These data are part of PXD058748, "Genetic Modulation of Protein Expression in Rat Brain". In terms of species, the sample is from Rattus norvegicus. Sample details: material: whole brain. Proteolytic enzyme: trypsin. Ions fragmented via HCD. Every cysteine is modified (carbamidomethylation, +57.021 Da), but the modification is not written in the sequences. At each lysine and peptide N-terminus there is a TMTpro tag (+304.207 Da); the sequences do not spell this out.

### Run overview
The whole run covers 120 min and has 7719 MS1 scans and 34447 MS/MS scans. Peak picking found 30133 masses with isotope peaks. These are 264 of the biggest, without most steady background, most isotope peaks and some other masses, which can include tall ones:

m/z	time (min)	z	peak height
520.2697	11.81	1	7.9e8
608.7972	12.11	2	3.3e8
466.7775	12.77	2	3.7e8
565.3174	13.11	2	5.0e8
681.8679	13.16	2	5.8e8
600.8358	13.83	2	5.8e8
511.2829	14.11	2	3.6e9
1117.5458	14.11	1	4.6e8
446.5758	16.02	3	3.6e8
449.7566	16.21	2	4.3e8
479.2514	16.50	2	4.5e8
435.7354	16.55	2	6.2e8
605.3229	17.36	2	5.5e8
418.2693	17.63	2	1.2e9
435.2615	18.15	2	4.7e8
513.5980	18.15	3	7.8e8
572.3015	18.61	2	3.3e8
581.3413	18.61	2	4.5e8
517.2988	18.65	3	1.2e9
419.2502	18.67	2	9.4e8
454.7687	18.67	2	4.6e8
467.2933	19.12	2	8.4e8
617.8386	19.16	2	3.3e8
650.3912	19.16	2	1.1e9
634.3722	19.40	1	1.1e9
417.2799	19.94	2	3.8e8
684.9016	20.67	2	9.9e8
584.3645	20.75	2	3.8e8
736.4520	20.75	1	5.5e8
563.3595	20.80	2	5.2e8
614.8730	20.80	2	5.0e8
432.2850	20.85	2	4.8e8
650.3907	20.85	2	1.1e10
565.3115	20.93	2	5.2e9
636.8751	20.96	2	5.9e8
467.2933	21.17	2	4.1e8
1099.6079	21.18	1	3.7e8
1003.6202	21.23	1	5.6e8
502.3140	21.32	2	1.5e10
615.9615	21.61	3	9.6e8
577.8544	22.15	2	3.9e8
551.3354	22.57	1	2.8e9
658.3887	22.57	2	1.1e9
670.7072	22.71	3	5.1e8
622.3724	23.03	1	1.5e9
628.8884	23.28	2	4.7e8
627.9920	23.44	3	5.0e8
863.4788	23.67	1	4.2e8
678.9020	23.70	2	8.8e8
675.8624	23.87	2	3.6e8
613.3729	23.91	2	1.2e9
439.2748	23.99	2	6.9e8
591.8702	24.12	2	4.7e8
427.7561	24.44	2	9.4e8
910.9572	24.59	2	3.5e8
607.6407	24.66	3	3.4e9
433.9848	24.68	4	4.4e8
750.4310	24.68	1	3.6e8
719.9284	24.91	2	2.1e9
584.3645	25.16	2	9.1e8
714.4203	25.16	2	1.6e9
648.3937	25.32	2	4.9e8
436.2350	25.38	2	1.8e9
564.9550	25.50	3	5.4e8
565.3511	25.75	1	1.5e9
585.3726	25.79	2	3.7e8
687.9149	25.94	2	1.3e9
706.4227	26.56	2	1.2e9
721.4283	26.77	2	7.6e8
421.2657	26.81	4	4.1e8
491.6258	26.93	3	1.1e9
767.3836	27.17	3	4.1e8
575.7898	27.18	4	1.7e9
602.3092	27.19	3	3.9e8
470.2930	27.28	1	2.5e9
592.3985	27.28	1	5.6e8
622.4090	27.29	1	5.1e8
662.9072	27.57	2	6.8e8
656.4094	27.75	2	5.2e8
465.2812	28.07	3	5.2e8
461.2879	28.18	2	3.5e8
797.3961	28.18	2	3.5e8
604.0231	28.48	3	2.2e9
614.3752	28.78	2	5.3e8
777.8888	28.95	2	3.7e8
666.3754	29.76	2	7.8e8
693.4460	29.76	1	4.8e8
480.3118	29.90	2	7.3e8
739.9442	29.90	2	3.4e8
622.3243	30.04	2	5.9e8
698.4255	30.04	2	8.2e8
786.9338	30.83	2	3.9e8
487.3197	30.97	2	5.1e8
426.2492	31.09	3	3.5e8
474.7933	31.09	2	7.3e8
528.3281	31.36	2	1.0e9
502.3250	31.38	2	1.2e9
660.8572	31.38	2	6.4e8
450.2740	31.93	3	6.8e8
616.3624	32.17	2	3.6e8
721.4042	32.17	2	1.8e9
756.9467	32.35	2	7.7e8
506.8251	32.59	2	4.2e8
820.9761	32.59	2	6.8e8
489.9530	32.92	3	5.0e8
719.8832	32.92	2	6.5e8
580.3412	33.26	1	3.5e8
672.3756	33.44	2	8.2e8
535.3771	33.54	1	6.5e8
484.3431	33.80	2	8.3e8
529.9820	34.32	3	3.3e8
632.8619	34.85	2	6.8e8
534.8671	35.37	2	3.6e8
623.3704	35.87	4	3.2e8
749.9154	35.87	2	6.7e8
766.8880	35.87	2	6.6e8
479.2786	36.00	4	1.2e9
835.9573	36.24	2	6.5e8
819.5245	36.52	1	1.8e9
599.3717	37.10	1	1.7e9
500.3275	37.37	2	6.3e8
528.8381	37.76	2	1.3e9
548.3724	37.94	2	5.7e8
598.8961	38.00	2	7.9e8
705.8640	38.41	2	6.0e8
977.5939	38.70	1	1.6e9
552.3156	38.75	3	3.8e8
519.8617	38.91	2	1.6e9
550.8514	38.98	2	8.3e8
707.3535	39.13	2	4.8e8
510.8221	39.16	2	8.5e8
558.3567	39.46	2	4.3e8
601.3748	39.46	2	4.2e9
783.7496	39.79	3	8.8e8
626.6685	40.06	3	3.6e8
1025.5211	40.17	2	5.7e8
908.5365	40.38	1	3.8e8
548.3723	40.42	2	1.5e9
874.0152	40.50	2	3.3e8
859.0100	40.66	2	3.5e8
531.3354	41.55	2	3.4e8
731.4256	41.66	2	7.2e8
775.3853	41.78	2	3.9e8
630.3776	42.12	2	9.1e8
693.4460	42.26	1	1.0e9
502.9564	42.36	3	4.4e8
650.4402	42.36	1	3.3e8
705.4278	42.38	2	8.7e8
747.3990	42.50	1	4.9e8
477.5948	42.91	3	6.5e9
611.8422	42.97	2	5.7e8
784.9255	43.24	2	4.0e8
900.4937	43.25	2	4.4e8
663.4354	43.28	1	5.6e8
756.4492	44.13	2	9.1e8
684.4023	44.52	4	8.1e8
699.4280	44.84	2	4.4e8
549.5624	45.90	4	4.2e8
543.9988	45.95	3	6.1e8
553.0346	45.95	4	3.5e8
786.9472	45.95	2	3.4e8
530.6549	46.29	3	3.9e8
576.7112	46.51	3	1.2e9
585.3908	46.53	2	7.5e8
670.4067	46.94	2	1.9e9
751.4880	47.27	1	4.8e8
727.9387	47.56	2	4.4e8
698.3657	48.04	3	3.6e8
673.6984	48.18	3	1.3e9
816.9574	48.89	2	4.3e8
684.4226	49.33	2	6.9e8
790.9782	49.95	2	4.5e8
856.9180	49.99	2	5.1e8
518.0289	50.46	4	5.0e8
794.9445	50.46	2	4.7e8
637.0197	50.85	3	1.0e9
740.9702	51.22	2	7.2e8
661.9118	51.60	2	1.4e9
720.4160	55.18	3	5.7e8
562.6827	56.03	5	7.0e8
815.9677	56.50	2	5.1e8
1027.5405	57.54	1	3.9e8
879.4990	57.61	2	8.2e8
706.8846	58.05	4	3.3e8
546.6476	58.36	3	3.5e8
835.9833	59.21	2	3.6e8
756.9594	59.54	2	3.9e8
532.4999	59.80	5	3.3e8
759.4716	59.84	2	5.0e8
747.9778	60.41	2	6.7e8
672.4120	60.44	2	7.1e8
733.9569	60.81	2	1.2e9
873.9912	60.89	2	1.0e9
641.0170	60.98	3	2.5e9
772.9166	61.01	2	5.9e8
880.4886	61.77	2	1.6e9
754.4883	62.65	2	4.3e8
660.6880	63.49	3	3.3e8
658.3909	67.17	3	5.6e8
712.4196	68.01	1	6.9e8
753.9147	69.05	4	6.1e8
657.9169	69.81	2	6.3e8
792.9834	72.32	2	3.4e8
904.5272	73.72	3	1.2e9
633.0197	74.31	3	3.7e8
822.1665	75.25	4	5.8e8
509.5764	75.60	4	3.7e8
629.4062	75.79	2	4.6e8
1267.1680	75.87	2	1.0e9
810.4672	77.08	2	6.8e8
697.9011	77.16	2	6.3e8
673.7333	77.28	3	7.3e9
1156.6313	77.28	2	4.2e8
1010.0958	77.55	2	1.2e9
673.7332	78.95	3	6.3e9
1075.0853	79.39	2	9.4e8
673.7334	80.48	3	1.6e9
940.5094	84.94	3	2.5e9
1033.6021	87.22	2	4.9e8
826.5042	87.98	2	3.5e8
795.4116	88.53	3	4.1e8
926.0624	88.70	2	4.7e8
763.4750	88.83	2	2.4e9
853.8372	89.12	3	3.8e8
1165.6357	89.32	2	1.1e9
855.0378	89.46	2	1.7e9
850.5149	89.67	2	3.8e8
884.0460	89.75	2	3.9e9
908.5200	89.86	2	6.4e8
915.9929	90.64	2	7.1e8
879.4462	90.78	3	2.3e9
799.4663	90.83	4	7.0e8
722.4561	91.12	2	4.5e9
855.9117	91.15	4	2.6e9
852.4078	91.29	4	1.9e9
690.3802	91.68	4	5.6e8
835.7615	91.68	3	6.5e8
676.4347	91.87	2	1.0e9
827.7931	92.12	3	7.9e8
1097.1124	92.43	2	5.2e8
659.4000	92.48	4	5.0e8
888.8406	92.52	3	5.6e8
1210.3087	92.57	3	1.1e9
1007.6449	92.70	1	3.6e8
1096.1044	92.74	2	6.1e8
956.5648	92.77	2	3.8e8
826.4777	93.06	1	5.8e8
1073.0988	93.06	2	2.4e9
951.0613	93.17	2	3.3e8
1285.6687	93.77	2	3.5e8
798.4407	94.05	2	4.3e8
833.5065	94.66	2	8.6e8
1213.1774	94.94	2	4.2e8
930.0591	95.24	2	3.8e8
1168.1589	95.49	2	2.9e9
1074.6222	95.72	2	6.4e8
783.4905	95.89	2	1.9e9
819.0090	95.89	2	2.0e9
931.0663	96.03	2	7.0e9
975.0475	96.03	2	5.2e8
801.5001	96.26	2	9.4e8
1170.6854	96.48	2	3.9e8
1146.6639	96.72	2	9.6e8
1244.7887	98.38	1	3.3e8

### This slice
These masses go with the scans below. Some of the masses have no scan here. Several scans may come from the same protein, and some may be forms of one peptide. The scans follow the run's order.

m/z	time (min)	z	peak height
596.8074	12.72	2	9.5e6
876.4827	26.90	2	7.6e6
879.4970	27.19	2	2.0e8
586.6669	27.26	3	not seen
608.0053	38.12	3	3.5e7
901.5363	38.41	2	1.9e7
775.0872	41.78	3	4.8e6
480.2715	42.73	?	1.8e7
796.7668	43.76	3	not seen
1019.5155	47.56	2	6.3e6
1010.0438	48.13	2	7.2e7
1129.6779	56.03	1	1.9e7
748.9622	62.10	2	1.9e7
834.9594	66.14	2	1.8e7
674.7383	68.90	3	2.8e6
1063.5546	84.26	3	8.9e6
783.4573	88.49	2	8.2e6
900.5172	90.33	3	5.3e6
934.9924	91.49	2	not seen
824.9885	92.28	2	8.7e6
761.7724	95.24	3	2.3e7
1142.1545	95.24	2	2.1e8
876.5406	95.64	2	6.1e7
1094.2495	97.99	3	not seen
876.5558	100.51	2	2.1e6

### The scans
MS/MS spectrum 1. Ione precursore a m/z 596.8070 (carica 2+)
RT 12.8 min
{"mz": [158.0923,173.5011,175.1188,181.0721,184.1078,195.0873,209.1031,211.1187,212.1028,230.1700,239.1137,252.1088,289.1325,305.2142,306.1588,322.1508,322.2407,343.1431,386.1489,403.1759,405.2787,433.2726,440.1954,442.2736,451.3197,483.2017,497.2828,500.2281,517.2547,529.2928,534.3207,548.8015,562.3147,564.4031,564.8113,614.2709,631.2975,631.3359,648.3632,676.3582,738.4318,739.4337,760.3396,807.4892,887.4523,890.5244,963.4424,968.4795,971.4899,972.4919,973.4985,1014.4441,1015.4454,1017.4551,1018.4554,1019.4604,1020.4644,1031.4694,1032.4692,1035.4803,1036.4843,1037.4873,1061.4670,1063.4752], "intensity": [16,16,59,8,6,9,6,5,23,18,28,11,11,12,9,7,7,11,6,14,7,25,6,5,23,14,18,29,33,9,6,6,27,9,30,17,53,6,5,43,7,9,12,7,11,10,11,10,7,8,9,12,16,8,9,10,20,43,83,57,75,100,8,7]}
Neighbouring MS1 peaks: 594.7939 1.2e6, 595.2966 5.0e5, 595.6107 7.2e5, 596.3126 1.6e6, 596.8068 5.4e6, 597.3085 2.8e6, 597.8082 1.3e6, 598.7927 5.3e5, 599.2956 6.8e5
Peptide: QENPNMR
Chance of being right: 98%
Protein: Uncharacterized protein RGD1310931_predicted (Ccdc124, A6K9Y9)
Peak annotations: 175.1188 y1; 306.1588 y2; 517.2547 y4; 631.2975 y5; 760.3396 y6; 433.2726 b1; 562.3147 b2; 676.3582 b3; 887.4523 b5; 158.0923 y1-NH3; 289.1325 y2-NH3; 403.1759 y3-NH3; 500.2281 y4-NH3; 614.2709 y5-NH3; 405.2787 a1; 534.3207 a2; 648.3632 a3; 343.1431 internal PNM; 305.2142 intact tag

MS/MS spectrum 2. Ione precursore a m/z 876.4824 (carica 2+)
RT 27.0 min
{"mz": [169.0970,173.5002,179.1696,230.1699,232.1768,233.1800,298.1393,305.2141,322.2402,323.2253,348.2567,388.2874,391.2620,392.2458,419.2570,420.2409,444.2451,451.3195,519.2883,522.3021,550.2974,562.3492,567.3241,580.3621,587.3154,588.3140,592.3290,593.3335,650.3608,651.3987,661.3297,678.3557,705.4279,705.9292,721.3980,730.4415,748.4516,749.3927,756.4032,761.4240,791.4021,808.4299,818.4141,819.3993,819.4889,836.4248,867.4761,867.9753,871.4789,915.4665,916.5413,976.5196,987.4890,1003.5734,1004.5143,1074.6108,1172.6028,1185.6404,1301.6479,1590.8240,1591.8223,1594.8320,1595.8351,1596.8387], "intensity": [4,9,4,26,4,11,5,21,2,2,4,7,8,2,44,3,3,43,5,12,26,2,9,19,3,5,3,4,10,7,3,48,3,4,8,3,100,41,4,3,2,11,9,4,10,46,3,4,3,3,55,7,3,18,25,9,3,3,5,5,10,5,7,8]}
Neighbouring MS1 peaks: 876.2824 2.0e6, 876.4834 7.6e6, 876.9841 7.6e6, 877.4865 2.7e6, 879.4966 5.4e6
Peptide: NMQASPAPAEK
Chance of being right: 99%
Protein: Zinc phosphodiesterase ELAC protein 2 (Elac2, Q8CGS5)
Peak annotations: 451.3195 y1; 580.3621 y2; 651.3987 y3; 748.4516 y4; 819.4889 y5; 916.5413 y6; 1003.5734 y7; 1074.6108 y8; 419.2570 b1; 550.2974 b2; 678.3557 b3; 749.3927 b4; 836.4248 b5; 1004.5143 b7; 1172.6028 b9; 1301.6479 b10; 562.3492 y2-H2O; 730.4415 y4-H2O; 1185.6404 y9-NH3; 661.3297 b3-NH3; 818.4141 b5-H2O; 819.3993 b5-NH3; 915.4665 b6-H2O; 987.4890 b7-NH3; 391.2620 a1; 522.3021 a2; 650.3608 a3; 721.3980 a4; 808.4299 a5; 976.5196 a7; 867.4761 precursor-H2O++; 867.9753 precursor-NH3++; 169.0970 internal PA; 298.1393 internal PAE; 305.2141 intact tag

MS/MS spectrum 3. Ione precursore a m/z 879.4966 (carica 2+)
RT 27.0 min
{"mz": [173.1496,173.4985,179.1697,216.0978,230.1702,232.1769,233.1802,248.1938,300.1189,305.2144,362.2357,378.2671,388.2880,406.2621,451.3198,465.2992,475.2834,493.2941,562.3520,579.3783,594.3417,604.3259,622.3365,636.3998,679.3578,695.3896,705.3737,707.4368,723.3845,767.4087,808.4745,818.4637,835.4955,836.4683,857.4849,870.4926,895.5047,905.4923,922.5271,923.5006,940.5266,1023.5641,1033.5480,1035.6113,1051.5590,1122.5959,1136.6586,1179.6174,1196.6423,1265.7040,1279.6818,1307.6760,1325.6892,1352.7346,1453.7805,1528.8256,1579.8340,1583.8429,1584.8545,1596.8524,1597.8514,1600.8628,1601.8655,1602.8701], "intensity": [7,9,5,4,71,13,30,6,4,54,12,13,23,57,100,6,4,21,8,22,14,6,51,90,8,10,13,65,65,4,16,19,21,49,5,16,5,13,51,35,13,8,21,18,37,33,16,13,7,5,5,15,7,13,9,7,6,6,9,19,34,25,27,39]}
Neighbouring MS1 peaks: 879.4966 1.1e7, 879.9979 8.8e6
Peptide: TSETLSQAGQK
Chance of being right: 99%
Protein: Tumor protein D52 (Tpd52, A0ABK0LBP7)
Peak annotations: 451.3198 y1; 579.3783 y2; 636.3998 y3; 707.4368 y4; 835.4955 y5; 922.5271 y6; 1035.6113 y7; 1136.6586 y8; 1265.7040 y9; 1352.7346 y10; 406.2621 b1; 493.2941 b2; 622.3365 b3; 723.3845 b4; 836.4683 b5; 923.5006 b6; 1051.5590 b7; 1122.5959 b8; 1179.6174 b9; 1307.6760 b10; 562.3520 y2-NH3; 475.2834 b2-H2O; 604.3259 b3-H2O; 705.3737 b4-H2O; 818.4637 b5-H2O; 905.4923 b6-H2O; 1033.5480 b7-H2O; 378.2671 a1; 465.2992 a2; 594.3417 a3; 695.3896 a4; 808.4745 a5; 895.5047 a6; 1023.5641 a7; 1279.6818 a10; 870.4926 precursor-H2O++; 216.0978 internal SQ; 305.2144 intact tag

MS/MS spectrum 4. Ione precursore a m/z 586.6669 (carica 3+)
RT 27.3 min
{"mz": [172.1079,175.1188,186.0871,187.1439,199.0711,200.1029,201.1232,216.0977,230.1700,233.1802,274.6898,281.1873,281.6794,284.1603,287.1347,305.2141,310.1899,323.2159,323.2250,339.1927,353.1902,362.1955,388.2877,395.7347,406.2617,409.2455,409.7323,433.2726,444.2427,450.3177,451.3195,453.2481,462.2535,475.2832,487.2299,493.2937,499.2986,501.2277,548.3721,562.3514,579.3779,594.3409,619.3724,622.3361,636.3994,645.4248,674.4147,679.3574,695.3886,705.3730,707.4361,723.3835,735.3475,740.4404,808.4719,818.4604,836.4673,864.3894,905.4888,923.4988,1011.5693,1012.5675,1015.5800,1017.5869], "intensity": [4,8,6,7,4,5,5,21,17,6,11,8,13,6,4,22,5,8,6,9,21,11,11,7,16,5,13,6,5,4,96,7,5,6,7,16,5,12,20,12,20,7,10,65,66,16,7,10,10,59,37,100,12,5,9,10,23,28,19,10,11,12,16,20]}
Same neutral mass as scan 3, at another charge and at about the same time. Shared peaks include scan 3's b3, b4, b5, b6, y1, y2, y3 and y4.
Peptide: TSETLSQAGQK
Chance of being right: 99%
Protein: Tumor protein D52 (Tpd52, A0ABK0LBP7)
Peak annotations: 451.3195 y1; 579.3779 y2; 636.3994 y3; 707.4361 y4; 406.2617 b1; 493.2937 b2; 622.3361 b3; 723.3835 b4; 836.4673 b5; 923.4988 b6; 562.3514 y2-NH3; 281.6794 y2-NH3++; 619.3724 y3-NH3; 310.1899 y3-NH3++; 475.2832 b2-H2O; 705.3730 b4-H2O; 818.4604 b5-H2O; 905.4888 b6-H2O; 594.3409 a3; 695.3886 a4; 808.4719 a5; 172.1079 internal QA-CO; 186.0871 internal GQ; 200.1029 internal QA; 201.1232 internal LS; 216.0977 internal SQ; 287.1347 internal SQA; 305.2141 intact tag

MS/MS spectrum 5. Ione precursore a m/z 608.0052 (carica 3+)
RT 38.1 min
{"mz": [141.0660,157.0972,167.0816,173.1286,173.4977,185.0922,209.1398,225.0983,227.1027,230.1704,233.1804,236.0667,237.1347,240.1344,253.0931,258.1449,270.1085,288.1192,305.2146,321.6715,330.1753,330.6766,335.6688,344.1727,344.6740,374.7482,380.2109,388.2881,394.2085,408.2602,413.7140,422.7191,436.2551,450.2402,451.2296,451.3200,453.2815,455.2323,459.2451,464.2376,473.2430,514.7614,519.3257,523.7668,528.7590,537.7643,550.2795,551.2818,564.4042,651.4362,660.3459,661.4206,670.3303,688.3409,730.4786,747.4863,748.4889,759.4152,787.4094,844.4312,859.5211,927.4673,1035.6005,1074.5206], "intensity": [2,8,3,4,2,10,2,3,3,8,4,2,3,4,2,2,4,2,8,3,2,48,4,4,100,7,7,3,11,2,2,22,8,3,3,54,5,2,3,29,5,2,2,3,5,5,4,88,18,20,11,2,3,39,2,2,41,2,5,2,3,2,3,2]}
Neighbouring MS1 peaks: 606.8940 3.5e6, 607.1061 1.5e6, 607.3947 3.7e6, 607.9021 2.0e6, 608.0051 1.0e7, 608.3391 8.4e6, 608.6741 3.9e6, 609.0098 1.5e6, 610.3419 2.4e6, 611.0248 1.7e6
Peptide: MDHVGTEPSIK
Chance of being right: 99%
Protein: Dolichyl-diphosphooligosaccharide--protein glycosyltransferase subunit 2 (Rpn2, P25235)
Peak annotations: 451.3200 y1; 564.4042 y2; 651.4362 y3; 748.4889 y4; 374.7482 y4++; 1035.6005 y7; 436.2551 b1; 551.2818 b2; 688.3409 b3; 344.6740 b3++; 787.4094 b4; 394.2085 b4++; 844.4312 b5; 422.7191 b5++; 473.2430 b6++; 1074.5206 b7; 537.7643 b7++; 730.4786 y4-H2O; 859.5211 y5-H2O; 670.3303 b3-H2O; 335.6688 b3-H2O++; 413.7140 b5-H2O++; 927.4673 b6-H2O; 464.2376 b6-H2O++; 528.7590 b7-H2O++; 408.2602 a1; 660.3459 a3; 759.4152 a4; 157.0972 internal VG; 167.0816 internal PS-H2O; 185.0922 internal PS; 209.1398 internal HV-CO; 225.0983 internal DH-CO; 227.1027 internal EP; 237.1347 internal HV; 240.1344 internal VGT-H2O; 253.0931 internal DH; 258.1449 internal VGT; 270.1085 internal GTE-H2O; 288.1192 internal GTE; 305.2146 intact tag

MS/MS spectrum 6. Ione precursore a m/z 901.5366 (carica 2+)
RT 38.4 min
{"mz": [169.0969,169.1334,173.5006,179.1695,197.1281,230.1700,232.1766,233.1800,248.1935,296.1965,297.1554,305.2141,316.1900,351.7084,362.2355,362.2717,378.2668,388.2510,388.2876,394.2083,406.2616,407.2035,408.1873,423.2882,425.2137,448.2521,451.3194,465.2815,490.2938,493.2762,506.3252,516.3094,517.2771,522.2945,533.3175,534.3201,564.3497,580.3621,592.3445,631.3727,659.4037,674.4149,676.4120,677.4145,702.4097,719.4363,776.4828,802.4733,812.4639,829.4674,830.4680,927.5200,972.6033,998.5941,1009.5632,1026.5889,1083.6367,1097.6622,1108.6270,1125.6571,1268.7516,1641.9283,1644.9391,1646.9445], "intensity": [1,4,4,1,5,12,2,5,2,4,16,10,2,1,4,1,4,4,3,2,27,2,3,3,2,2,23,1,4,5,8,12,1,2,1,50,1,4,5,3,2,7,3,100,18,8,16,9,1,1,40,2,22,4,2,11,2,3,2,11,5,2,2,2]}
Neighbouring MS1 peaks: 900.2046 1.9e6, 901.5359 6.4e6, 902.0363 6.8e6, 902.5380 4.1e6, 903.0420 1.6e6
Peptide: TQPAQPVVPEK
Chance of being right: 99%
Protein: WASH complex subunit 2 (Washc2, Q80X08)
Peak annotations: 451.3194 y1; 580.3621 y2; 677.4145 y3; 776.4828 y4; 972.6033 y6; 1268.7516 y9; 406.2616 b1; 534.3201 b2; 631.3727 b3; 702.4097 b4; 830.4680 b5; 927.5200 b6; 1026.5889 b7; 1125.6571 b8; 659.4037 y3-H2O; 1083.6367 y7-NH3; 516.3094 b2-H2O; 812.4639 b5-H2O; 1009.5632 b7-NH3; 1108.6270 b8-NH3; 378.2668 a1; 506.3252 a2; 674.4149 a4; 802.4733 a5; 998.5941 a7; 1097.6622 a8; 169.0969 internal PA; 169.1334 internal PV-CO; 197.1281 internal PV; 296.1965 internal PVV; 297.1554 internal QPA; 394.2083 internal PAQP; 425.2137 internal QPAQ; 493.2762 internal PAQPV; 522.2945 internal PVVPE; 592.3445 internal PAQPVV; 305.2141 intact tag

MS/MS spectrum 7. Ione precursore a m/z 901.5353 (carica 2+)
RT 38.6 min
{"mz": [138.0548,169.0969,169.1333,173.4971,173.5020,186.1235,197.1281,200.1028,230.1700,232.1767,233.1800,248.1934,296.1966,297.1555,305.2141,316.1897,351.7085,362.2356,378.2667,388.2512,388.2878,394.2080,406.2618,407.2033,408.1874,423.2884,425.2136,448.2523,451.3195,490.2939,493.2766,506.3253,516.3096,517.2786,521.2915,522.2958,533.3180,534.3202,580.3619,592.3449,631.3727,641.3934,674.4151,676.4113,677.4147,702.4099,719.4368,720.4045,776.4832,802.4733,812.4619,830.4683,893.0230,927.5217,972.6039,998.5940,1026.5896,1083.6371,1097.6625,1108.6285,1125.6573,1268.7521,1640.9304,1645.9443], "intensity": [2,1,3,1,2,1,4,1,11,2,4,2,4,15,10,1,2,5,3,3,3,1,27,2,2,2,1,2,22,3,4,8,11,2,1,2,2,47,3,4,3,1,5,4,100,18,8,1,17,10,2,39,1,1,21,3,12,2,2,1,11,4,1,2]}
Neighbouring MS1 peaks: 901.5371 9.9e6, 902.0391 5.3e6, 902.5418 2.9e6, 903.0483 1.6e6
The same precursor as scan 6 and at about the same time. Shared peaks include scan 6's b7, b8, y1, y2, y3, y4, y6 and y9.
Peptide: TQPAQPVVPEK
Chance of being right: 99%
Protein: WASH complex subunit 2 (Washc2, Q80X08)
Peak annotations: 451.3195 y1; 580.3619 y2; 677.4147 y3; 776.4832 y4; 972.6039 y6; 1268.7521 y9; 406.2618 b1; 534.3202 b2; 631.3727 b3; 702.4099 b4; 830.4683 b5; 927.5217 b6; 1026.5896 b7; 1125.6573 b8; 1083.6371 y7-NH3; 516.3096 b2-H2O; 812.4619 b5-H2O; 1108.6285 b8-NH3; 378.2667 a1; 506.3253 a2; 674.4151 a4; 802.4733 a5; 998.5940 a7; 1097.6625 a8; 893.0230 precursor-NH3++; 169.0969 internal PA; 169.1333 internal PV-CO; 197.1281 internal PV; 200.1028 internal AQ; 296.1966 internal PVV; 297.1555 internal QPA; 394.2080 internal PAQP; 425.2136 internal QPAQ; 493.2766 internal PAQPV; 522.2958 internal PVVPE; 592.3449 internal PAQPVV; 305.2141 intact tag

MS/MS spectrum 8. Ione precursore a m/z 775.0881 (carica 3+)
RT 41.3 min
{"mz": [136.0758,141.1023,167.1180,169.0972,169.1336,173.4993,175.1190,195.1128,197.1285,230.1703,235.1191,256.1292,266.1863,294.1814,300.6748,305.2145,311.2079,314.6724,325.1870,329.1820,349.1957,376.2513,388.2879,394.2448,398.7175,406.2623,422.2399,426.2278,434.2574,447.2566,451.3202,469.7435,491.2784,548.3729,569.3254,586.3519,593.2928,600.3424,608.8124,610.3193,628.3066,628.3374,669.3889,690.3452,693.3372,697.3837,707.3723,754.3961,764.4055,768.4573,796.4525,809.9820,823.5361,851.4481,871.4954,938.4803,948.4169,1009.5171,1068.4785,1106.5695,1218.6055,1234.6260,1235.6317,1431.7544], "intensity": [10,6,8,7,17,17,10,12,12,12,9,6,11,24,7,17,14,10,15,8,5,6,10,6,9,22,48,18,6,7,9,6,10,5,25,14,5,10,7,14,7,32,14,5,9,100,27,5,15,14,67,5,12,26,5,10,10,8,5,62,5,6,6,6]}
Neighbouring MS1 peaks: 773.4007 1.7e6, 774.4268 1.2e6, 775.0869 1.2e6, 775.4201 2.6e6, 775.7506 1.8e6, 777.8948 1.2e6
Peptide: TYQVPPVQPASPGSHNALR
Chance of being right: 75%
Alternatives: TYQVPPVQPASPSGHNALR 25%
The order of two neighbouring residues is in doubt.
Protein: WD repeat-containing protein 7 (Wdr7, Q9ERH3), if the peptide is right
Peak annotations, taking the likeliest candidate: 175.1190 y1; 754.3961 y7; 851.4481 y8; 426.2278 y8++; 938.4803 y9; 469.7435 y9++; 1009.5171 y10; 1106.5695 y11; 1234.6260 y12; 764.4055 y15++; 406.2623 b1; 569.3254 b2; 697.3837 b3; 796.4525 b4; 608.8124 y12-H2O++; 707.3723 y14-NH3++; 669.3889 a3; 768.4573 a4; 141.1023 internal PA-CO; 167.1180 internal PP-CO; 169.0972 internal PA; 169.1336 internal VP-CO; 195.1128 internal PP; 197.1285 internal VP; 256.1292 internal PAS; 294.1814 internal VPP; 325.1870 internal QVP; 422.2399 internal QVPP; 136.0758 Imm-Y; 305.2145 intact tag; 1235.6317 y12 iso1

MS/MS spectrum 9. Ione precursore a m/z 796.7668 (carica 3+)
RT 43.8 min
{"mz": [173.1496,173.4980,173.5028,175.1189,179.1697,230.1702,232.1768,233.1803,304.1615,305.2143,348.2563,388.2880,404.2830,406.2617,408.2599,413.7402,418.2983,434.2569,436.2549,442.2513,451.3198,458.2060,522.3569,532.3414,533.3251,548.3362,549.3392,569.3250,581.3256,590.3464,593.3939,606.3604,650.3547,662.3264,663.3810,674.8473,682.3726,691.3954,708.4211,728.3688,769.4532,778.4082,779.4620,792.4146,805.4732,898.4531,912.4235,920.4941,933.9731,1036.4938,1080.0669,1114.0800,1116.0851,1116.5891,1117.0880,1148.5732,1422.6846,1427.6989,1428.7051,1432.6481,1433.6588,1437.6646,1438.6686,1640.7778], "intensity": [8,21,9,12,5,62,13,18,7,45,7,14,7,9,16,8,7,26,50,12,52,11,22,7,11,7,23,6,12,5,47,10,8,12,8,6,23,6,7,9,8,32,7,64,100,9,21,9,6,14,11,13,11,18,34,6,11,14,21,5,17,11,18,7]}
Peptide: MLGGDEEKDPDAAK
Chance of being right: 99%
Protein: Complexin-1 (Cplx1, P63041)
Peak annotations: 451.3198 y1; 522.3569 y2; 593.3939 y3; 708.4211 y4; 805.4732 y5; 920.4941 y6; 436.2549 b1; 549.3392 b2; 606.3604 b3; 663.3810 b4; 778.4082 b5; 1036.4938 b7; 792.4146 b9++; 898.4531 b11++; 933.9731 b12++; 691.3954 y4-NH3; 408.2599 a1; 548.3362 internal KD; 305.2143 intact tag

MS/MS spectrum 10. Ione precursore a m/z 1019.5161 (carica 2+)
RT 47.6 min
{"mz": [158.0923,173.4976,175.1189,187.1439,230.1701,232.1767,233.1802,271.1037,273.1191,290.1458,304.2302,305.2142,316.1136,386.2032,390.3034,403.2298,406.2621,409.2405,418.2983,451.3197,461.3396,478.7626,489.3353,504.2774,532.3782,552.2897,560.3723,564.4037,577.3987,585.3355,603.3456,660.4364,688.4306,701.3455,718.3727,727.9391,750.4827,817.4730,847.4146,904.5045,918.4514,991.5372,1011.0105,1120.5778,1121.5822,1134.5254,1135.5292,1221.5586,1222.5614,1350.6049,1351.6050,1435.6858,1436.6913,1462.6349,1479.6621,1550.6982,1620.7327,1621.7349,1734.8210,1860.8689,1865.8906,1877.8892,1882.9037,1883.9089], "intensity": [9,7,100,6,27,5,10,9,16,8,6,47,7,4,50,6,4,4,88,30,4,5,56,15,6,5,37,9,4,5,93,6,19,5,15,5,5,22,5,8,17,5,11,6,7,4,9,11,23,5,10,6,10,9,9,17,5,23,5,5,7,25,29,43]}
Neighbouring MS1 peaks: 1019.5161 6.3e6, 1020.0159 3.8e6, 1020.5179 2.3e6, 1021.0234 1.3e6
Peptide: LAAQESSEAEDVTIDR
Chance of being right: 99%
Protein: WASH complex subunit 2 (Washc2, Q80X08)
Peak annotations: 175.1189 y1; 290.1458 y2; 403.2298 y3; 504.2774 y4; 603.3456 y5; 718.3727 y6; 847.4146 y7; 918.4514 y8; 1134.5254 y10; 1221.5586 y11; 1350.6049 y12; 1620.7327 y15; 418.2983 b1; 489.3353 b2; 560.3723 b3; 688.4306 b4; 817.4730 b5; 904.5045 b6; 991.5372 b7; 1120.5778 b8; 1435.6858 b11; 158.0923 y1-NH3; 273.1191 y2-NH3; 386.2032 y3-NH3; 585.3355 y5-H2O; 701.3455 y6-NH3; 390.3034 a1; 461.3396 a2; 532.3782 a3; 660.4364 a4; 1011.0105 precursor-NH3++; 316.1136 internal AED; 305.2142 intact tag; 1121.5822 b8 iso1

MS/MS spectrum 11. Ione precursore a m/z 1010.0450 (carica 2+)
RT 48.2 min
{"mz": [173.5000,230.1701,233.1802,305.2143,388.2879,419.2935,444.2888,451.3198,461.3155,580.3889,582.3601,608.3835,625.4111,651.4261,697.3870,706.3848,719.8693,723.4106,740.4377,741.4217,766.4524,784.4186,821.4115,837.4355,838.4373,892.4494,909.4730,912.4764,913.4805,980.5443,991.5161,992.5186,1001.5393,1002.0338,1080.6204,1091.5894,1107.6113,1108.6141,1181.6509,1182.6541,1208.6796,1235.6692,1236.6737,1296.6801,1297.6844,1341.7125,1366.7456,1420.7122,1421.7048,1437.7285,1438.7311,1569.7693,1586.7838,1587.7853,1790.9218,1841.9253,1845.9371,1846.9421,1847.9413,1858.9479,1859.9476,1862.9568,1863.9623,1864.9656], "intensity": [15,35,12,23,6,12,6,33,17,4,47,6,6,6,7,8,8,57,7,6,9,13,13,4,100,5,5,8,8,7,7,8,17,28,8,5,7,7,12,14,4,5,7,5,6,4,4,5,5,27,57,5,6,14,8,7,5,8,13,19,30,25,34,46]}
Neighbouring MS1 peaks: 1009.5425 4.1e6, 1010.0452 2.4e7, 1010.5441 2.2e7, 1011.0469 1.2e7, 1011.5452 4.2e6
Peptide: RFDDAVVQSDMK
Chance of being right: 99%
Protein: Heat shock cognate 71 kDa protein (Hspa8, P63018)
Peak annotations: 451.3198 y1; 582.3601 y2; 697.3870 y3; 784.4186 y4; 912.4764 y5; 1181.6509 y8; 1296.6801 y9; 461.3155 b1; 608.3835 b2; 723.4106 b3; 838.4373 b4; 909.4730 b5; 1107.6113 b7; 1235.6692 b8; 1437.7285 b10; 706.3848 b3-NH3; 821.4115 b4-NH3; 892.4494 b5-NH3; 991.5161 b6-NH3; 1420.7122 b10-NH3; 580.3889 a2; 1001.5393 precursor-NH3++; 305.2143 intact tag; 913.4805 y5 iso1; 992.5186 b6-NH3 iso1; 1002.0338 precursor-NH3++ iso1; 1108.6141 b7 iso1; 1182.6541 y8 iso1; 1236.6737 b8 iso1; 1297.6844 y9 iso1; 1421.7048 b10-NH3 iso1

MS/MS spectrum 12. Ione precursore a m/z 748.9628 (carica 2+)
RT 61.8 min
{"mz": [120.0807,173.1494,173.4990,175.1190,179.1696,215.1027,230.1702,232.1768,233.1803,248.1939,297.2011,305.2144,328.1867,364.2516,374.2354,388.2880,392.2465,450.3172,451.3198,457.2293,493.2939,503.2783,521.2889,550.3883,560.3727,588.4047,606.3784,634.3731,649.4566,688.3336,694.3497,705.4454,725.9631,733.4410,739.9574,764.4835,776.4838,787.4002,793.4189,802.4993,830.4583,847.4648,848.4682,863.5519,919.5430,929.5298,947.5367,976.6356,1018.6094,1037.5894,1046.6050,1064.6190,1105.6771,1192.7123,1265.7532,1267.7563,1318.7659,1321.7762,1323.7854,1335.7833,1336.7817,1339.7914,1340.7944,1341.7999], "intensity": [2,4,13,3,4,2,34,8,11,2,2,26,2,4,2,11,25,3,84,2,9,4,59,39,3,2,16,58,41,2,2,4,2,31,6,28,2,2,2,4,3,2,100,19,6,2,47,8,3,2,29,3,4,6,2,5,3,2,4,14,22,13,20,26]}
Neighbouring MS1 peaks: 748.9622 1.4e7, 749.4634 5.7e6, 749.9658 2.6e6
Peptide: SEIVDVVK
Chance of being right: 99%
Protein: Phospholipid-transporting ATPase (Atp8a2, A0A8I5ZQP3)
Peak annotations: 451.3198 y1; 550.3883 y2; 649.4566 y3; 764.4835 y4; 863.5519 y5; 976.6356 y6; 1105.6771 y7; 392.2465 b1; 521.2889 b2; 634.3731 b3; 733.4410 b4; 848.4682 b5; 947.5367 b6; 1046.6050 b7; 374.2354 y4-NH3++; 503.2783 b2-H2O; 830.4583 b5-H2O; 929.5298 b6-H2O; 364.2516 a1; 493.2939 a2; 606.3784 a3; 705.4454 a4; 919.5430 a6; 1018.6094 a7; 739.9574 precursor-H2O++; 215.1027 internal VD; 328.1867 internal IVD; 457.2293 internal EIVD; 305.2144 intact tag

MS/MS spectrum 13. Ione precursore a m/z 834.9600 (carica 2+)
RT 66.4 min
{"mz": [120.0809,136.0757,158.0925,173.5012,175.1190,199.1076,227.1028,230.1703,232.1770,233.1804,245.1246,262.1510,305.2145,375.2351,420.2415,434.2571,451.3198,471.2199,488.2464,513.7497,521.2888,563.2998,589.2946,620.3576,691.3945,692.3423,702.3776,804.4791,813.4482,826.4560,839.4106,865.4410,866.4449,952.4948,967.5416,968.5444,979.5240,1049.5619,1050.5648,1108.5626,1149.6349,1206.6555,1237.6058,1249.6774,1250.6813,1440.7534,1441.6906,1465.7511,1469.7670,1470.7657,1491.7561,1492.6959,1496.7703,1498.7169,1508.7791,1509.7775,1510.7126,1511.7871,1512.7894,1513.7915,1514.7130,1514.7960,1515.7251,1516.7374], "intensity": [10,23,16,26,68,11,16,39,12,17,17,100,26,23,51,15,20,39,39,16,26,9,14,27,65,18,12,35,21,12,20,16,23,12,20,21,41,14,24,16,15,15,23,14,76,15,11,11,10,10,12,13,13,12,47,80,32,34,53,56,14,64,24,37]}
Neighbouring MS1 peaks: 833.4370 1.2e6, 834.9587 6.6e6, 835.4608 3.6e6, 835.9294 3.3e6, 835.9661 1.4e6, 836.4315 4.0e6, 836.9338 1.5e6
Peptide: DTVAIYLTPESR
Chance of being right: 99%
Protein: Exocyst complex component 2 (Exoc2, O54921)
Peak annotations: 175.1190 y1; 262.1510 y2; 488.2464 y4; 589.2946 y5; 702.3776 y6; 865.4410 y7; 1049.5619 y9; 1249.6774 y11; 420.2415 b1; 521.2888 b2; 620.3576 b3; 691.3945 b4; 804.4791 b5; 967.5416 b6; 158.0925 y1-NH3; 245.1246 y2-NH3; 471.2199 y4-NH3; 136.0757 Imm-Y; 305.2145 intact tag; 968.5444 b6 iso1
Apparently also in the isolation window: EEEFLTNELSR, 2+, precursor 835.93. Ions: 375.2351 y3; 563.2998 b2; 692.3423 b3; 839.4106 b4; 952.4948 b5; 979.5240 y8; 1108.5626 y9; 1237.6058 y10

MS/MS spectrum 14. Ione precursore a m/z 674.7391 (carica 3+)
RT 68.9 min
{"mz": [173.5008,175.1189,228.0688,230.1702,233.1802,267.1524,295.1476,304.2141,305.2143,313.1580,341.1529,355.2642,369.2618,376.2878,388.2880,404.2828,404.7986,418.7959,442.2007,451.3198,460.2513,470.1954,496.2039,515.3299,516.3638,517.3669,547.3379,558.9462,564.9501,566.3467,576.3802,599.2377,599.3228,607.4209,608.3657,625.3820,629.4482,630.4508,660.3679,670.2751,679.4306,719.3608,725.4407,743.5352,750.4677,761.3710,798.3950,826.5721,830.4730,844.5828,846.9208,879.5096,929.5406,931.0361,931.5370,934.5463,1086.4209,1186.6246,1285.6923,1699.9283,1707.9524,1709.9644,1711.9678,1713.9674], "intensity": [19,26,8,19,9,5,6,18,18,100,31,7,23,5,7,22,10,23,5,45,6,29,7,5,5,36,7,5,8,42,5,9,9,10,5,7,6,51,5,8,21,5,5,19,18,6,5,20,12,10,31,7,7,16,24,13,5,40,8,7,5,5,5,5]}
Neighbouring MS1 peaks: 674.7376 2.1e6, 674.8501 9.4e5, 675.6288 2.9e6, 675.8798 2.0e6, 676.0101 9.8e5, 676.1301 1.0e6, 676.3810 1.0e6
Peptide: KVPCVGLSIGVER
Chance of being right: 99%
Protein: Histidine--tRNA ligase, cytoplasmic (Hars1, Q4QQV4)
Peak annotations: 175.1189 y1; 460.2513 y4; 660.3679 y6; 830.4730 y8; 929.5406 y9; 1186.6246 y11; 1285.6923 y12; 369.2618 b1++; 418.7959 b2++; 547.3379 b4++; 625.3820 b6++; 725.4407 b8++; 305.2143 intact tag

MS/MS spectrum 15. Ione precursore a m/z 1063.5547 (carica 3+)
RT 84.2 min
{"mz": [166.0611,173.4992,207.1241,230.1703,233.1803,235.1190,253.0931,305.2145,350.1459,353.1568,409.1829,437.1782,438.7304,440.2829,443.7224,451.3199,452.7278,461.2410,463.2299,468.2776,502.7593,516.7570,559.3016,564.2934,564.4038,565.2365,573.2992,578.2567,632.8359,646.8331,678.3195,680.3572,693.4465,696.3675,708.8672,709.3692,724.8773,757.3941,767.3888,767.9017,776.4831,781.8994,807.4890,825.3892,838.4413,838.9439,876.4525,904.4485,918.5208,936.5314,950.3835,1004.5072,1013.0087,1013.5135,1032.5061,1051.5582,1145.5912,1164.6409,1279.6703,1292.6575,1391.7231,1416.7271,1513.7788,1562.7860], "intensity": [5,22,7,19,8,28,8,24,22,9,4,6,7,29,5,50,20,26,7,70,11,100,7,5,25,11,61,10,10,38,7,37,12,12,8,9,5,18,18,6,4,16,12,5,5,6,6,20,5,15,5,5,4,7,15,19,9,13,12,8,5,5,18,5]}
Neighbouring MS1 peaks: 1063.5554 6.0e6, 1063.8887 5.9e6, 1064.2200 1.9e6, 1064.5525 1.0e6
Peptide: YPDSHQLFVGNLPHDIDENELK
Chance of being right: 99%
Protein: G3BP stress granule assembly factor 2 (G3bp2, A0ABK0L449)
Peak annotations: 451.3199 y1; 564.4038 y2; 693.4465 y3; 807.4890 y4; 936.5314 y5; 1051.5582 y6; 1164.6409 y7; 1279.6703 y8; 1416.7271 y9; 708.8672 y9++; 1513.7788 y10; 757.3941 y10++; 468.2776 b1; 680.3572 b3; 767.3888 b4; 904.4485 b5; 452.7278 b5++; 1032.5061 b6; 516.7570 b6++; 1145.5912 b7; 573.2992 b7++; 1292.6575 b8; 646.8331 b8++; 1391.7231 b9; 696.3675 b9++; 724.8773 b10++; 1562.7860 b11; 781.8994 b11++; 838.4413 b12++; 1013.0087 b15++; 918.5208 y5-H2O; 443.7224 b5-H2O++; 564.2934 b7-H2O++; 440.2829 a1; 876.4525 a5; 1004.5072 a6; 207.1241 internal PH-CO; 235.1190 internal PH; 253.0931 internal HD; 350.1459 internal PHD; 353.1568 internal SHQ; 437.1782 internal PDSH; 463.2299 internal LPHD; 565.2365 internal PDSHQ; 578.2567 internal PHDID; 678.3195 internal PDSHQL; 305.2145 intact tag; 709.3692 y9++ iso1; 838.9439 b12++ iso1; 1013.5135 b15++ iso1

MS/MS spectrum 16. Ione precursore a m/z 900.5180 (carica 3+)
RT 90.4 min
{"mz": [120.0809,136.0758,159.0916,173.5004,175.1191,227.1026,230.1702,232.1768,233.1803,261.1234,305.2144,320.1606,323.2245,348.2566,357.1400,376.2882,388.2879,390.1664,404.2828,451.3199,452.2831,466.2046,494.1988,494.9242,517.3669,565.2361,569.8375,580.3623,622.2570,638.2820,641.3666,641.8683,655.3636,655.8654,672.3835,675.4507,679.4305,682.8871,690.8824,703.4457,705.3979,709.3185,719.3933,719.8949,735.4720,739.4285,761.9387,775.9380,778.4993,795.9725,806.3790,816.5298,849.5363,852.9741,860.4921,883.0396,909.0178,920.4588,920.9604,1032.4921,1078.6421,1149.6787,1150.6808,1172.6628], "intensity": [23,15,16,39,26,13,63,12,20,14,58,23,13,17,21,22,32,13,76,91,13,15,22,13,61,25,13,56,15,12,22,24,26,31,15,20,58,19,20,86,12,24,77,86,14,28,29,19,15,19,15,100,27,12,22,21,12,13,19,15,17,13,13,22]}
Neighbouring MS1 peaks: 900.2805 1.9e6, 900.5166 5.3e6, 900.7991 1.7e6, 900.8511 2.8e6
Peptide: VLWIPGSDHAGIATQAVVEK
Chance of being right: 99%
Protein: Valine--tRNA ligase, mitochondrial (Vars2, Q6MG21)
Peak annotations: 451.3199 y1; 580.3623 y2; 679.4305 y3; 778.4993 y4; 849.5363 y5; 1078.6421 y7; 1149.6787 y8; 404.2828 b1; 517.3669 b2; 703.4457 b3; 816.5298 b4; 1172.6628 b8; 655.3636 b9++; 690.8824 b10++; 719.3933 b11++; 775.9380 b12++; 852.9741 b14-H2O++; 376.2882 a1; 675.4507 a3; 357.1400 internal PGSD; 494.1988 internal PGSDH; 565.2361 internal PGSDHA; 159.0916 Imm-W; 305.2144 intact tag; 655.8654 b9++ iso1; 719.8949 b11++ iso1; 1150.6808 y8 iso1

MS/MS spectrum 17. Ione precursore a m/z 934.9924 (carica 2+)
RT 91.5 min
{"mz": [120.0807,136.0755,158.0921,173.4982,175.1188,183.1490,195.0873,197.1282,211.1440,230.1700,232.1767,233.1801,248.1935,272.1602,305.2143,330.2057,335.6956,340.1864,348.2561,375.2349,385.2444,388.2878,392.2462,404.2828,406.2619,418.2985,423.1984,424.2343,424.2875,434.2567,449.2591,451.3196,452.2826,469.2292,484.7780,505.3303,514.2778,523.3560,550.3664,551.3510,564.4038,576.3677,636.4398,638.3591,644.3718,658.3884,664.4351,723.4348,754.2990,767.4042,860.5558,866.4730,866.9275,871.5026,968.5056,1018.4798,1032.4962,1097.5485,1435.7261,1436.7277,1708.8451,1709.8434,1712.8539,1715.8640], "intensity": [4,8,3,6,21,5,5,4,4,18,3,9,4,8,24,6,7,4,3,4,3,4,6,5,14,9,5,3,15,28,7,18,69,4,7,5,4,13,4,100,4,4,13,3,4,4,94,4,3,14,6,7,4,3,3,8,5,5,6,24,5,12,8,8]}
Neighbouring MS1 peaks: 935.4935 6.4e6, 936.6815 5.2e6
Peptide: EPLEECLAYLTAR
Chance of being right: 55%
Alternatives: another sequence or form 45%
Protein: FAD synthase (rCG_62600, A6J6F7), if the peptide is right
Peak annotations: 175.1188 y1; 1435.7261 y12; 434.2567 b1; 158.0921 y1-NH3; 406.2619 a1; 136.0755 Imm-Y; 305.2143 intact tag

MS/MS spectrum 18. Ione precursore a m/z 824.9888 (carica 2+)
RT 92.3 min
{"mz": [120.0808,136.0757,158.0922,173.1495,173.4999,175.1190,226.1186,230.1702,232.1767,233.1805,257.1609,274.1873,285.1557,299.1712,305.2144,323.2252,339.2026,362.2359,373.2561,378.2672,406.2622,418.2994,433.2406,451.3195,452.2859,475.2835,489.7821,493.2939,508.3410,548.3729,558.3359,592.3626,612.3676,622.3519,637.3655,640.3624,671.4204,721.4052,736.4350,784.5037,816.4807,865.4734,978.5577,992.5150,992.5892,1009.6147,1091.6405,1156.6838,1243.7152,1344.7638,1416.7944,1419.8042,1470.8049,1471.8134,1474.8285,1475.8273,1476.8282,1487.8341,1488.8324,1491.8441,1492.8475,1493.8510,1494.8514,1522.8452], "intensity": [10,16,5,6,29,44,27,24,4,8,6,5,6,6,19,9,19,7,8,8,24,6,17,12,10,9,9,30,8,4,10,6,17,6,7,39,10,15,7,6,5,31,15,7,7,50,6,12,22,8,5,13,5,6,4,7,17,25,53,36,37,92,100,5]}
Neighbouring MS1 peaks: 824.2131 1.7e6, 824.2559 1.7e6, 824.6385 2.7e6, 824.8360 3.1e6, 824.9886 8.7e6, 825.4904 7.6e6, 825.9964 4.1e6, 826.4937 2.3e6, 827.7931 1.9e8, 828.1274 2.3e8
Peptide: TSFPQILGQVVR
Chance of being right: 99%
Protein: GPI inositol-deacylase (Pgap1, Q765A7)
Peak annotations: 175.1190 y1; 274.1873 y2; 373.2561 y3; 558.3359 y5; 671.4204 y6; 784.5037 y7; 1009.6147 y9; 1156.6838 y10; 1243.7152 y11; 406.2622 b1; 493.2939 b2; 640.3624 b3; 865.4734 b5; 978.5577 b6; 1091.6405 b7; 158.0922 y1-NH3; 257.1609 y2-NH3; 992.5892 y9-NH3; 475.2835 b2-H2O; 378.2672 a1; 612.3676 a3; 816.4807 precursor-NH3++; 285.1557 internal GQV; 299.1712 internal LGQ; 339.2026 internal PQI; 452.2859 internal PQIL; 637.3655 internal PQILGQ; 120.0808 Imm-F; 305.2144 intact tag

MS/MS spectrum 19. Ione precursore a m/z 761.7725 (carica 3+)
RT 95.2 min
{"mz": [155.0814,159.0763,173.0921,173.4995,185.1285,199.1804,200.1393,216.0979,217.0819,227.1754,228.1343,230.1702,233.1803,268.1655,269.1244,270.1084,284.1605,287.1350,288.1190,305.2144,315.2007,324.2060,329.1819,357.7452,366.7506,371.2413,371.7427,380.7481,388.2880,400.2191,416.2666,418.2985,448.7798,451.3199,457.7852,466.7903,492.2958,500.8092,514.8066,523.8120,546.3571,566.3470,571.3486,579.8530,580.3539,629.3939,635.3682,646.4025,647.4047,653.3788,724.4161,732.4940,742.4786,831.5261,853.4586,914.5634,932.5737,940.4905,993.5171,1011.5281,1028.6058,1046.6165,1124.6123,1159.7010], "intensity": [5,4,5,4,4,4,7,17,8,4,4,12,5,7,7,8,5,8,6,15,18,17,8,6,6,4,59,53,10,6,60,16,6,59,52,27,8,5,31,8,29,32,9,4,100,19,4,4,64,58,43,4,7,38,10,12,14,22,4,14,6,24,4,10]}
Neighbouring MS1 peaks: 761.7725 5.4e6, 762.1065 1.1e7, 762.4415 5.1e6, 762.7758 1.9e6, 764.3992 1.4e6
Peptide: LQTLATNLLASEASDK
Chance of being right: 99%
Protein: WD repeat-containing protein 7 (Wdr7, Q9ERH3)
Peak annotations: 451.3199 y1; 566.3470 y2; 653.3788 y3; 724.4161 y4; 853.4586 y5; 940.4905 y6; 1011.5281 y7; 1124.6123 y8; 418.2985 b1; 546.3571 b2; 647.4047 b3; 831.5261 b5; 932.5737 b6; 1046.6165 b7; 1159.7010 b8; 635.3682 y3-H2O; 993.5171 y7-H2O; 629.3939 b3-H2O; 742.4786 b4-H2O; 914.5634 b6-H2O; 1028.6058 b7-H2O; 155.0814 internal AT-H2O; 159.0763 internal AS; 173.0921 internal AT; 185.1285 internal LA; 199.1804 internal LL-CO; 200.1393 internal NL-CO; 216.0979 internal TN; 217.0819 internal SE; 227.1754 internal LL; 228.1343 internal NL; 269.1244 internal ATN-H2O; 270.1084 internal ASE-H2O; 287.1350 internal ATN; 288.1190 internal ASE; 329.1819 internal TNL; 400.2191 internal LATN; 305.2144 intact tag

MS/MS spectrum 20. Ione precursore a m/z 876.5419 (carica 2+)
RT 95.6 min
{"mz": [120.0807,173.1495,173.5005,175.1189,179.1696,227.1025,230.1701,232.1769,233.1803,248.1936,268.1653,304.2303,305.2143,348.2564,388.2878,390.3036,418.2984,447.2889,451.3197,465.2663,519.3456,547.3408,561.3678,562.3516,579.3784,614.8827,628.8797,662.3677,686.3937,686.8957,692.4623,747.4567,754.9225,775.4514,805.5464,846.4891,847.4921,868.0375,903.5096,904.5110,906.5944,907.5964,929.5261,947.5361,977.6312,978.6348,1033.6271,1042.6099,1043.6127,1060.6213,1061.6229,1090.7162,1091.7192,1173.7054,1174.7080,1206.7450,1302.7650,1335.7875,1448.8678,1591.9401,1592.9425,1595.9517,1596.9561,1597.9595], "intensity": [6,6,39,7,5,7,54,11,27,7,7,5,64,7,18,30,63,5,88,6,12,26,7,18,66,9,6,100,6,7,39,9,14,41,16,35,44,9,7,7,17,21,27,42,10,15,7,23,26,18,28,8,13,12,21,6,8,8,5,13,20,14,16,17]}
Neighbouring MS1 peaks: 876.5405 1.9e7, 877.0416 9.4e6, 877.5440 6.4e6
Peptide: LEDLATLIQK
Chance of being right: 99%
Protein: Unconventional myosin-Ib (Myo1b, Q05096)
Peak annotations: 451.3197 y1; 579.3784 y2; 692.4623 y3; 805.5464 y4; 906.5944 y5; 977.6312 y6; 1090.7162 y7; 418.2984 b1; 547.3408 b2; 662.3677 b3; 775.4514 b4; 846.4891 b5; 947.5361 b6; 1060.6213 b7; 1173.7054 b8; 561.3678 y2-H2O; 562.3516 y2-NH3; 929.5261 b6-H2O; 1042.6099 b7-H2O; 390.3036 a1; 519.3456 a2; 747.4567 a4; 305.2143 intact tag; 1043.6127 b7-H2O iso1

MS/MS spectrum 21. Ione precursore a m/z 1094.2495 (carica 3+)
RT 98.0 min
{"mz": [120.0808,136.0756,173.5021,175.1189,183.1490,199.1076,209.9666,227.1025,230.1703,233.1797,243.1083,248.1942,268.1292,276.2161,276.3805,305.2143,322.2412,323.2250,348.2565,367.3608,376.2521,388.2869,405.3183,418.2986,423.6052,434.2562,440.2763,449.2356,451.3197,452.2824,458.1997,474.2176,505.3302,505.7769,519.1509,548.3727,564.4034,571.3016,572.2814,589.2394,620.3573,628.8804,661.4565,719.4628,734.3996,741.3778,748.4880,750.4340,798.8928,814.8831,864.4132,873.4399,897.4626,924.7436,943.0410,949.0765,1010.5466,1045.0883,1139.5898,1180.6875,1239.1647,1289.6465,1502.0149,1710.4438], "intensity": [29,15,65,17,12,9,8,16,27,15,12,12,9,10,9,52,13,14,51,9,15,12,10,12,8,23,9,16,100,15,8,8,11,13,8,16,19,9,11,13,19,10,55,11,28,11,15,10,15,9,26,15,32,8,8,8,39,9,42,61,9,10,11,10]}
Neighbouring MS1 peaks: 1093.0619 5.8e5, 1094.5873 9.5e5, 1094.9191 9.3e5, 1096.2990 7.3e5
Peptide: ESVNYLESQQNMFLIPTSFSPLK
Chance of being right: 99%
Protein: Nipsnap homolog 3A (C. elegans) (Nipsnap3b, A0A8I6G695)
Peak annotations: 451.3197 y1; 564.4034 y2; 661.4565 y3; 748.4880 y4; 1180.6875 y8; 434.2562 b1; 620.3573 b3; 734.3996 b4; 897.4626 b5; 1010.5466 b6; 1139.5898 b7; 458.1997 internal SQQN; 120.0808 Imm-F; 136.0756 Imm-Y; 305.2143 intact tag

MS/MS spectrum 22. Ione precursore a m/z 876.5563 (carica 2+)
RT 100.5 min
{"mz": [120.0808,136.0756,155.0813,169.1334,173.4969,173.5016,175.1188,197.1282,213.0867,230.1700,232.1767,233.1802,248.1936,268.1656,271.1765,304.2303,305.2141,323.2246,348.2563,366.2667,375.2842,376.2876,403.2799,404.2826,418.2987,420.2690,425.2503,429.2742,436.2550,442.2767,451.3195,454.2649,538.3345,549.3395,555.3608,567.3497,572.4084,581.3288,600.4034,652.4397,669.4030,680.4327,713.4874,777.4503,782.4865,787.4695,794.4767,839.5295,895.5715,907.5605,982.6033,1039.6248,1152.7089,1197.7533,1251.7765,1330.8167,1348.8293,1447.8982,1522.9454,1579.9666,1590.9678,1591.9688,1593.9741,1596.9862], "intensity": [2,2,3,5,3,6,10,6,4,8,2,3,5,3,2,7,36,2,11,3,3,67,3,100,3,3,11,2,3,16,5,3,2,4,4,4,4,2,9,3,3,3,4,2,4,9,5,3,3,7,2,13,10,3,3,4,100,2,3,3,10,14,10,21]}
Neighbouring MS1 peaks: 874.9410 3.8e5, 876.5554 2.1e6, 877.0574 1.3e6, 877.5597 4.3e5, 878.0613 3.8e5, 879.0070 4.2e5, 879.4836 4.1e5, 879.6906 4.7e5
Peptide: VPVLGSLLNLPGIR
Chance of being right: 99%
Protein: Golgi transport 1B (Golt1b, B0BNB0)
Peak annotations: 175.1188 y1; 442.2767 y4; 555.3608 y5; 669.4030 y6; 782.4865 y7; 895.5715 y8; 982.6033 y9; 1039.6248 y10; 1152.7089 y11; 1251.7765 y12; 1348.8293 y13; 404.2826 b1; 600.4034 b3; 713.4874 b4; 1197.7533 b9; 271.1765 y2-NH3; 425.2503 y4-NH3; 538.3345 y5-NH3; 1330.8167 y13-H2O; 839.5295 b6-H2O; 376.2876 a1; 572.4084 a3; 155.0813 internal PG; 169.1334 internal PV-CO; 197.1282 internal PV; 268.1656 internal LPG; 454.2649 internal PVLGS; 567.3497 internal PVLGSL; 305.2141 intact tag

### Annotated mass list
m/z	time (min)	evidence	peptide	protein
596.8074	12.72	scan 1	QENPNMR	Ccdc124
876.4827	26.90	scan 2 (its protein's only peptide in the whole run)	NMQASPAPAEK	Elac2 (rests on one peptide)
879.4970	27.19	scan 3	TSETLSQAGQK	Tpd52
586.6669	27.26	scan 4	TSETLSQAGQK	Tpd52
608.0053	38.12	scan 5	MDHVGTEPSIK	Rpn2
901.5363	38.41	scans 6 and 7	TQPAQPVVPEK	Washc2
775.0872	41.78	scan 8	TYQVPPVQPASPGSHNALR (uncertain)	Wdr7, if the peptide is right
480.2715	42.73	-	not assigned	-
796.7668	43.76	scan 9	MLGGDEEKDPDAAK	Cplx1
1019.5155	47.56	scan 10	LAAQESSEAEDVTIDR	Washc2
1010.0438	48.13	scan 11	RFDDAVVQSDMK	Hspa8
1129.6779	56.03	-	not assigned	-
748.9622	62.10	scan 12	SEIVDVVK	Atp8a2
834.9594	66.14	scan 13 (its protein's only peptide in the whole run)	DTVAIYLTPESR	Exoc2 (rests on one peptide)
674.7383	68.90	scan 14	KVPCVGLSIGVER	Hars1
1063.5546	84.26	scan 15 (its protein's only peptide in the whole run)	YPDSHQLFVGNLPHDIDENELK	G3bp2 (rests on one peptide)
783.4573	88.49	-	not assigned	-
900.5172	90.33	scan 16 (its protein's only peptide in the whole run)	VLWIPGSDHAGIATQAVVEK	Vars2 (rests on one peptide)
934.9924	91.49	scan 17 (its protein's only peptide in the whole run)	EPLEECLAYLTAR (uncertain)	FAD synthase (A6J6F7), if the peptide is right (rests on one peptide)
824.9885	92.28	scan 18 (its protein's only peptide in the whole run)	TSFPQILGQVVR	Pgap1 (rests on one peptide)
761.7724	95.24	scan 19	LQTLATNLLASEASDK	Wdr7
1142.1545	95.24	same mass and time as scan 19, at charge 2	LQTLATNLLASEASDK	Wdr7
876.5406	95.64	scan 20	LEDLATLIQK	Myo1b
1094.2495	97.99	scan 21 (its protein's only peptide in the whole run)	ESVNYLESQQNMFLIPTSFSPLK	Nipsnap3b (rests on one peptide)
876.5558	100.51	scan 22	VPVLGSLLNLPGIR	Golt1b

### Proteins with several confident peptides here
- Scans 6, 7 and 10: 2 peptides of WASH complex subunit 2 (Washc2, Q80X08). These scans cover residues 886-896 and 1036-1051 of its 1328 residues.